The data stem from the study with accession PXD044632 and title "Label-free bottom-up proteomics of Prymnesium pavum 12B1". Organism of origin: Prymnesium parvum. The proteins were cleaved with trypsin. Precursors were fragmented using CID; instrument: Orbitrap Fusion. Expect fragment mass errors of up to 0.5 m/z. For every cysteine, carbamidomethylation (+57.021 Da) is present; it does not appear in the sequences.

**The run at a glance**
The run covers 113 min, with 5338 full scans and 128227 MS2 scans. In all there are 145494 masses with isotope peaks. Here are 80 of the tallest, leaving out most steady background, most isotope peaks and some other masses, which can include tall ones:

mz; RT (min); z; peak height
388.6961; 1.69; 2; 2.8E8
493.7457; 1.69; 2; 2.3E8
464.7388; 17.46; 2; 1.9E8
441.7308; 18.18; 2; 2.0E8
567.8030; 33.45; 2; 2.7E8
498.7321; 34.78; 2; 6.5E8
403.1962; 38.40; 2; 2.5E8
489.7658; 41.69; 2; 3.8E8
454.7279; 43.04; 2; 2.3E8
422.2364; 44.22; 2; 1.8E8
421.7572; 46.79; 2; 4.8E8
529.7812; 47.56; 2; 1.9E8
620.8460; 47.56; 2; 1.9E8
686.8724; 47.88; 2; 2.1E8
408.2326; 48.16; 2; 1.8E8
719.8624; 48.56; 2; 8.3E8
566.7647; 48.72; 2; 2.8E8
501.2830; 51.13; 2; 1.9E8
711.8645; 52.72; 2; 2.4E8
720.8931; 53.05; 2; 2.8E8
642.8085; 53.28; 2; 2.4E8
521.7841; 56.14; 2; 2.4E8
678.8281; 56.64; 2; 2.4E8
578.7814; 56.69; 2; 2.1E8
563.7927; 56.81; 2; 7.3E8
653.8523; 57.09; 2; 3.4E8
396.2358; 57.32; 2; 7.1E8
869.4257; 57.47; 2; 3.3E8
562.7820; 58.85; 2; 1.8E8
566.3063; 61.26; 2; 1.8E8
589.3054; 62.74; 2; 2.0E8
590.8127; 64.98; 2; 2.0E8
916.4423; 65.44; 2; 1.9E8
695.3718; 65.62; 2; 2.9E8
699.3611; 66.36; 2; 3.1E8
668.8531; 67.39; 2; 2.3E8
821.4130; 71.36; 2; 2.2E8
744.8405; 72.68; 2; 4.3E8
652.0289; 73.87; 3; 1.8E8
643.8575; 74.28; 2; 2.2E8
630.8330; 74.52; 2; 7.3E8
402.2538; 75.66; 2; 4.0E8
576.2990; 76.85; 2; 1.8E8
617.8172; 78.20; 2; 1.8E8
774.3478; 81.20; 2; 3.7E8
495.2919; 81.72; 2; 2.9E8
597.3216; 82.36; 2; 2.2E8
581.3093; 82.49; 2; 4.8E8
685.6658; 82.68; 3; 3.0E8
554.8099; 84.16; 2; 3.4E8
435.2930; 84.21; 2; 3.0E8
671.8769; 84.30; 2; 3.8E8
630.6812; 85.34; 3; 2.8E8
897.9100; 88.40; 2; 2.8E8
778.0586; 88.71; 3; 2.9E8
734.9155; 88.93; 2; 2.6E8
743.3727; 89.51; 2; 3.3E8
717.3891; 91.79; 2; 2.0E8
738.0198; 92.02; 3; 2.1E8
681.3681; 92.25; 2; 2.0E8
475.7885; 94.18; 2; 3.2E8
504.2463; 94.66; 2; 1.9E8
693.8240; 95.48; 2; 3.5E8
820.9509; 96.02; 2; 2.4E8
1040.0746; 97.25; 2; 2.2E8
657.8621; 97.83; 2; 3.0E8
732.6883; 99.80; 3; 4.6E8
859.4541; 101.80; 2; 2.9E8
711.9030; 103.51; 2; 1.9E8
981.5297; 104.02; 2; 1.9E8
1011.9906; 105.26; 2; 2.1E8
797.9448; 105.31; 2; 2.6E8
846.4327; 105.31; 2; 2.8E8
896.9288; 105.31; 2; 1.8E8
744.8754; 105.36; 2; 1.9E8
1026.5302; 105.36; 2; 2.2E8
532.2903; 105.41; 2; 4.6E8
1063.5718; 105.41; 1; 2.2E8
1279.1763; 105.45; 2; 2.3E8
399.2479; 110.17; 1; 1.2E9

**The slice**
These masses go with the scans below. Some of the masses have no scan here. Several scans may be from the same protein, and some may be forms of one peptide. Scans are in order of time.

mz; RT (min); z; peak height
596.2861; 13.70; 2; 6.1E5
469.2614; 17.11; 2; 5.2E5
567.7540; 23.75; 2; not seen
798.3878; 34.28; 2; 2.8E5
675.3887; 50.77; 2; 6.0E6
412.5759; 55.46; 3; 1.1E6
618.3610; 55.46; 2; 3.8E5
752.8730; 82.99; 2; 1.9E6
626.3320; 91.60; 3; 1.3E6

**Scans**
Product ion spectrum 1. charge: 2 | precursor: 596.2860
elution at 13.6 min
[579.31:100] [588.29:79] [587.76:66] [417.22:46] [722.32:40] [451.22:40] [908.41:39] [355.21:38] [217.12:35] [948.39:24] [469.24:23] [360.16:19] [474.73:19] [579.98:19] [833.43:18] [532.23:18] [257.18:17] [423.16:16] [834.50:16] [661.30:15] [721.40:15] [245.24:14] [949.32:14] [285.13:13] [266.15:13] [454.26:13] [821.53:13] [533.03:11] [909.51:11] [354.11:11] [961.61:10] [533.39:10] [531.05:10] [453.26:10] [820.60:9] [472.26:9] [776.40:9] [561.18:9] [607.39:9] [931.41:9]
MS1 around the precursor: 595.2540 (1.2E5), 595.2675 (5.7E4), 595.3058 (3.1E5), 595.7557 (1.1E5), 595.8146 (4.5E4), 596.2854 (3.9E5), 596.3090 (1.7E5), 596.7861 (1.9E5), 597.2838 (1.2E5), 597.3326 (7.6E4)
Labelled peaks: 607.39: y6, 721.40: y7, 820.60: y8, 285.13: b4, 354.11: b5-H2O, 453.26: b6-H2O, 257.18: a4, 587.76: precursor-H2O++
Top candidate: GGAVSVNSSNSGR
Reliability: fairly confident, 90%

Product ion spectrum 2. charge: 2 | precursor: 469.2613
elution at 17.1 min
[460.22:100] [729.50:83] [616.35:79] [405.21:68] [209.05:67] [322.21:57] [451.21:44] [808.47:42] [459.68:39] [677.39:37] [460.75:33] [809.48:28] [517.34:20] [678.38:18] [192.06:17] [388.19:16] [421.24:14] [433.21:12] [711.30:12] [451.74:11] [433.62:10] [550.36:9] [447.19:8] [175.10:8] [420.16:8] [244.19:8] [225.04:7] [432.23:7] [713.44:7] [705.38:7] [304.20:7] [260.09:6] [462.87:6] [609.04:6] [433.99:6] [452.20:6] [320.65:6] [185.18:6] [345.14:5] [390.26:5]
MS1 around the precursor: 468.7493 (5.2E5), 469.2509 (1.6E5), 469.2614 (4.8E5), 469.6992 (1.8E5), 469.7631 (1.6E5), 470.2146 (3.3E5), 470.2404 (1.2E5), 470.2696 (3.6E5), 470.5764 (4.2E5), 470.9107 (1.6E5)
Labelled peaks: 175.10: y1, 388.19: y3, 517.34: y4, 616.35: y5, 729.50: y6, 433.62: y7++, 209.05: b2, 322.21: b3, 421.24: b4, 550.36: b5, 711.30: y6-H2O, 192.06: b2-NH3, 304.20: b3-H2O, 460.22: precursor-H2O++
Top candidate: AHIVEVNR
Reliability: confident, 99%

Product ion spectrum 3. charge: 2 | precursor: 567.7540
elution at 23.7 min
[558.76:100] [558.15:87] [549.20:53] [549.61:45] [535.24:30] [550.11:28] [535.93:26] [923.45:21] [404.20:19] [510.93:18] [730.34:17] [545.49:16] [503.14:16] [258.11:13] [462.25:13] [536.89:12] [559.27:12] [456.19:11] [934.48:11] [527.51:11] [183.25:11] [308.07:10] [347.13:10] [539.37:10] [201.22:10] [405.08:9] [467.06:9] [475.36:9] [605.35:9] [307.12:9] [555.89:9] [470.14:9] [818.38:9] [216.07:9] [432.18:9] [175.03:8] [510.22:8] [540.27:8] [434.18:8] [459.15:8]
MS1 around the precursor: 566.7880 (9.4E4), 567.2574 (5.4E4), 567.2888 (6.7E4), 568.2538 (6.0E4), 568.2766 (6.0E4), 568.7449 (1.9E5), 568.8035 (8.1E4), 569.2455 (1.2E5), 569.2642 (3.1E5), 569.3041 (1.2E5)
Labelled peaks: -
Top candidate: no reliable match

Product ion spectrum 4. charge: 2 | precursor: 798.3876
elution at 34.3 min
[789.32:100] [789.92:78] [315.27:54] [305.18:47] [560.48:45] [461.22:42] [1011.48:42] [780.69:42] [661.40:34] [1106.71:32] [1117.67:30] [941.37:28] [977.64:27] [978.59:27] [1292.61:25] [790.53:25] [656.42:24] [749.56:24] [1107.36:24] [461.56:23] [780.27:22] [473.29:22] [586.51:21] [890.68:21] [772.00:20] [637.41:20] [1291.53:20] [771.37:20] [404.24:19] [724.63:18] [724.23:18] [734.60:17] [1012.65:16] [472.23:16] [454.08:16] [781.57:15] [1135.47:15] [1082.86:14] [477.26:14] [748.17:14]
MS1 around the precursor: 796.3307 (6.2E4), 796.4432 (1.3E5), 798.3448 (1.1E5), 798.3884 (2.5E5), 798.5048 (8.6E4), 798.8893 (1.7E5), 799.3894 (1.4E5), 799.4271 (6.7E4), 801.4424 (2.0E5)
Labelled peaks: 305.18: y3, 404.24: y4, 461.22: y5, 560.48: y6, 661.40: y7, 890.68: y10, 977.64: y11, 1106.71: y12, 1135.47: b12, 1291.53: b14, 472.23: b5-H2O, 1117.67: b12-H2O
Top candidate: STATEESTGATVGVASK
Reliability: confident, 99%

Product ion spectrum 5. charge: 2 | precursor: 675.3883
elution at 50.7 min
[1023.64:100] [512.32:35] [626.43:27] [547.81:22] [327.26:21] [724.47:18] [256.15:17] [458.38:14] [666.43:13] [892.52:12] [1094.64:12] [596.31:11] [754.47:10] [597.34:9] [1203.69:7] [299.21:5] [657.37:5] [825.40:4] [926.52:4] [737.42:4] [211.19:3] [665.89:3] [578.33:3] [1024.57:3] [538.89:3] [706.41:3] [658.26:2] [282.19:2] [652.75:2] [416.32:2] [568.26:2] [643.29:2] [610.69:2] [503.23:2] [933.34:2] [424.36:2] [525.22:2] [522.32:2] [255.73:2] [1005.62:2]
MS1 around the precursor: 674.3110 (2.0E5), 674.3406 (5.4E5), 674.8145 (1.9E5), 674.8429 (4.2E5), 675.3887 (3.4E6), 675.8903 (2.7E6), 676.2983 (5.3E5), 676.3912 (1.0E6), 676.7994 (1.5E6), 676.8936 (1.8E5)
Labelled peaks: 458.38: y4, 626.43: y6, 754.47: y7, 825.40: y8, 926.52: y9, 1023.64: y10, 512.32: y10++, 1094.64: y11, 547.81: y11++, 256.15: b3, 327.26: b4, 424.36: b5, 596.31: b7, 724.47: b8, 892.52: b10, 1203.69: b13, 737.42: y7-NH3, 1005.62: y10-H2O, 538.89: y11-H2O++, 578.33: b7-H2O, 706.41: b8-H2O, 299.21: a4, 666.43: precursor-H2O++, 1024.57: y10 iso1
Top candidate: GVVAPTAQPAPTIK
Reliability: confident, 99%

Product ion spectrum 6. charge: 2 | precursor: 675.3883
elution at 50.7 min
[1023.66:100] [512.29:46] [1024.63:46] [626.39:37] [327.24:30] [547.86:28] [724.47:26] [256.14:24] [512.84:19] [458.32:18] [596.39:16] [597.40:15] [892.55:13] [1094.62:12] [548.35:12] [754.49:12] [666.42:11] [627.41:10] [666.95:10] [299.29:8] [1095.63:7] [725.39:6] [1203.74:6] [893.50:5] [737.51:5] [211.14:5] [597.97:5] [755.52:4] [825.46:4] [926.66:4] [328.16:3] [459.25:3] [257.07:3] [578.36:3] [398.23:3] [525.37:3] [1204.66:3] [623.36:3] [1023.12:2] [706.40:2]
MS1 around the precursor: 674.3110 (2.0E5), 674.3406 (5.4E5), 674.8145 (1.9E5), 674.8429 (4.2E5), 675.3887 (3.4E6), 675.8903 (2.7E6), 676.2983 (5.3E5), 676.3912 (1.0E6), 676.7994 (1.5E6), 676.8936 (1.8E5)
The same precursor as scan 5 and at about the same time. Shared peaks include scan 5's y6, y7, y8, y9, y10, y10++, y11 and y11++.
Labelled peaks: 458.32: y4, 626.39: y6, 754.49: y7, 825.46: y8, 926.66: y9, 1023.66: y10, 512.29: y10++, 1094.62: y11, 547.86: y11++, 256.14: b3, 327.24: b4, 525.37: b6, 596.39: b7, 724.47: b8, 892.55: b10, 1203.74: b13, 737.51: y7-NH3, 578.36: b7-H2O, 706.40: b8-H2O, 299.29: a4, 666.42: precursor-H2O++, 459.25: y4 iso1, 627.41: y6 iso1, 725.39: b8 iso1, 755.52: y7 iso1, 893.50: b10 iso1, 1024.63: y10 iso1, 1095.63: y11 iso1, 1204.66: b13 iso1
Top candidate: GVVAPTAQPAPTIK
Reliability: confident, 99%

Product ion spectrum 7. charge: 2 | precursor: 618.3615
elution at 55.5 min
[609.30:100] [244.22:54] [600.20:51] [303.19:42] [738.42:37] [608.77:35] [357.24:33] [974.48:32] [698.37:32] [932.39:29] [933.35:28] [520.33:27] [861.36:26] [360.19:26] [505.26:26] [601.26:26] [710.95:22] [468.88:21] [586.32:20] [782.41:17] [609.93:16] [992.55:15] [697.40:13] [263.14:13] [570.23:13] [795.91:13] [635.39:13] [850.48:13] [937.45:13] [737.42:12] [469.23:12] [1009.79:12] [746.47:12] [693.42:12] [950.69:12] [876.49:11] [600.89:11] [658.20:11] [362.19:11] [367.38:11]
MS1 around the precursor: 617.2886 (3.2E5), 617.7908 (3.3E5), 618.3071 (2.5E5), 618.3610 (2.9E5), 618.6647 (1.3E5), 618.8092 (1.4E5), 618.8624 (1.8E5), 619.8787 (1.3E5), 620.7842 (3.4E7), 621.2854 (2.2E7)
Labelled peaks: 303.19: y2, 360.19: y3, 738.42: y6, 505.26: y9++, 635.39: b6, 876.49: b8, 992.55: y9-NH3, 746.47: b7-NH3, 357.24: a4, 609.30: precursor-H2O++
Top candidate: ILSALHQLGQR
Reliability: confident, 99%

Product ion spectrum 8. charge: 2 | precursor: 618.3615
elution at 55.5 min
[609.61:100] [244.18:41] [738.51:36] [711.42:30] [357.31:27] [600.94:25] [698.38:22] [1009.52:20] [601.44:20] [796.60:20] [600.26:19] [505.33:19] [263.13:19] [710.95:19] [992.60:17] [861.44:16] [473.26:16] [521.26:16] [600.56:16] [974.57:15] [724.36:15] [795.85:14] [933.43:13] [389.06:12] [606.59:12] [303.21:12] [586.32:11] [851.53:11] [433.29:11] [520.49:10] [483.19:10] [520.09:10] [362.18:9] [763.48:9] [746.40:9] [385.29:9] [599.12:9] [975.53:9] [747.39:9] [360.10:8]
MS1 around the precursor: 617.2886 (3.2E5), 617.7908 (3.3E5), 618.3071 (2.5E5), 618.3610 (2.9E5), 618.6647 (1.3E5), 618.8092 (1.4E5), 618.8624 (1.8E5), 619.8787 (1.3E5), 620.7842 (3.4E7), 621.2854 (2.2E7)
Same precursor as scan 7 and at about the same time. Recurring here: scan 7's y2, y3, y6 and y9++.
Labelled peaks: 303.21: y2, 360.10: y3, 473.26: y4, 601.44: y5, 738.51: y6, 851.53: y7, 1009.52: y9, 505.33: y9++, 385.29: b4, 763.48: b7, 933.43: b9, 992.60: y9-NH3, 746.40: b7-NH3, 357.31: a4, 609.61: precursor-H2O++
Top candidate: ILSALHQLGQR
Reliability: confident, 99%

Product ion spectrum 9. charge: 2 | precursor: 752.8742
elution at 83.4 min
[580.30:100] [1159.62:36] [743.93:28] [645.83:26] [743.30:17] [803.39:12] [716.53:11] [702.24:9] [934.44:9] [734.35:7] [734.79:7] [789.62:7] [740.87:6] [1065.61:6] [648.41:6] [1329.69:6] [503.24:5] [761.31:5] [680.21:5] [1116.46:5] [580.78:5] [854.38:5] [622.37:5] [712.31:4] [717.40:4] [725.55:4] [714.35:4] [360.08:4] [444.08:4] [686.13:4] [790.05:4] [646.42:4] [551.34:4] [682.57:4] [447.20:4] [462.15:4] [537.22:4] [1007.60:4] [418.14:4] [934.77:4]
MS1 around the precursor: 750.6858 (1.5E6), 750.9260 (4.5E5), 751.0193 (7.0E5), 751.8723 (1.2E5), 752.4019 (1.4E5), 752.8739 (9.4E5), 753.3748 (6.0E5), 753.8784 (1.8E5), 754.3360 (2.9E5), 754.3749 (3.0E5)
Labelled peaks: 716.53: y6, 803.39: y7, 934.44: y8, 1159.62: y10, 580.30: y10++, 645.83: y11++, 702.24: b6, 1116.46: b10, 761.31: a7, 743.93: precursor-H2O++, 717.40: y6 iso1
Top candidate: TLMPQMSPTELTR
Reliability: confident, 99%

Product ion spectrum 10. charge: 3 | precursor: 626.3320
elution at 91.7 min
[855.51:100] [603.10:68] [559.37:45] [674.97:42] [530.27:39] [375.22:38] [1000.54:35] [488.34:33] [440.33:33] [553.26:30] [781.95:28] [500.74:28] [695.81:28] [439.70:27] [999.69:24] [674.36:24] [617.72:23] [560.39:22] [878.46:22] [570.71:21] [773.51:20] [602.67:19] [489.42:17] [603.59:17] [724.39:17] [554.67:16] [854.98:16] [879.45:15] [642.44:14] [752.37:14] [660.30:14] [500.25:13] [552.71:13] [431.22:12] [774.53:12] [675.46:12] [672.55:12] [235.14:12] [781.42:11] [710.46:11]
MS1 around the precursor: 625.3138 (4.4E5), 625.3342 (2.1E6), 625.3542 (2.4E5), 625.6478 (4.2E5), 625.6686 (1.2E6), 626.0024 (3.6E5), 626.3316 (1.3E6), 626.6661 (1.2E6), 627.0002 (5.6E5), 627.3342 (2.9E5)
Labelled peaks: 375.22: y3, 488.34: y4, 559.37: y5, 672.55: y6, 773.51: y7, 999.69: y9, 500.74: y9++, 674.36: y12++, 724.39: y13++, 781.42: y14++, 854.98: y15++, 431.22: b4, 530.27: b5, 878.46: b8, 439.70: b8++, 552.71: b10++, 660.30: b12++, 695.81: b13++, 752.37: b14++, 603.10: b11++ or y16+++, 560.39: y5 iso1, 774.53: y7 iso1, 879.45: b8 iso1
Top candidate: APFDVPHNPETLALISR
Reliability: confident, 99%

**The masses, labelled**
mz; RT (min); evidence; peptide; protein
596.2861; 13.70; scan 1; GGAVSVNSSNSGR; Uncharacterized protein (A0AB34IW05)
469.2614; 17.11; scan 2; AHIVEVNR; FAD-binding PCMH-type domain-containing protein (A0AB34ITA4)
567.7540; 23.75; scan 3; unassigned; -
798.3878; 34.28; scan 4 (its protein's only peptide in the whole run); STATEESTGATVGVASK; Ribosomal RNA-processing protein 7 C-terminal domain-containing protein (A0AB34JGK2) (rests on one peptide)
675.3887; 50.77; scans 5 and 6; GVVAPTAQPAPTIK; Uncharacterized protein (A0AB34JZL4)
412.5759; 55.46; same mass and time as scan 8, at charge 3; ILSALHQLGQR; FAD-binding PCMH-type domain-containing protein (A0AB34ITA4)
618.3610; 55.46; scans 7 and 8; ILSALHQLGQR; FAD-binding PCMH-type domain-containing protein (A0AB34ITA4)
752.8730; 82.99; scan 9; TLMPQMSPTELTR; Uncharacterized protein (A0AB34IUG3)
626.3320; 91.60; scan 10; APFDVPHNPETLALISR; Uncharacterized protein (A0AB34IUG3)

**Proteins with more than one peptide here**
- Scans 2, 7 and 8: 2 peptides of FAD-binding PCMH-type domain-containing protein (AB1Y20_008500, A0AB34ITA4). These scans cover residues 69-79 and 323-330 of its 530 residues.
- Scans 9 and 10: 2 peptides of Uncharacterized protein (AB1Y20_007314, A0AB34IUG3). These scans cover residues 112-124 and 326-342 of its 501 residues.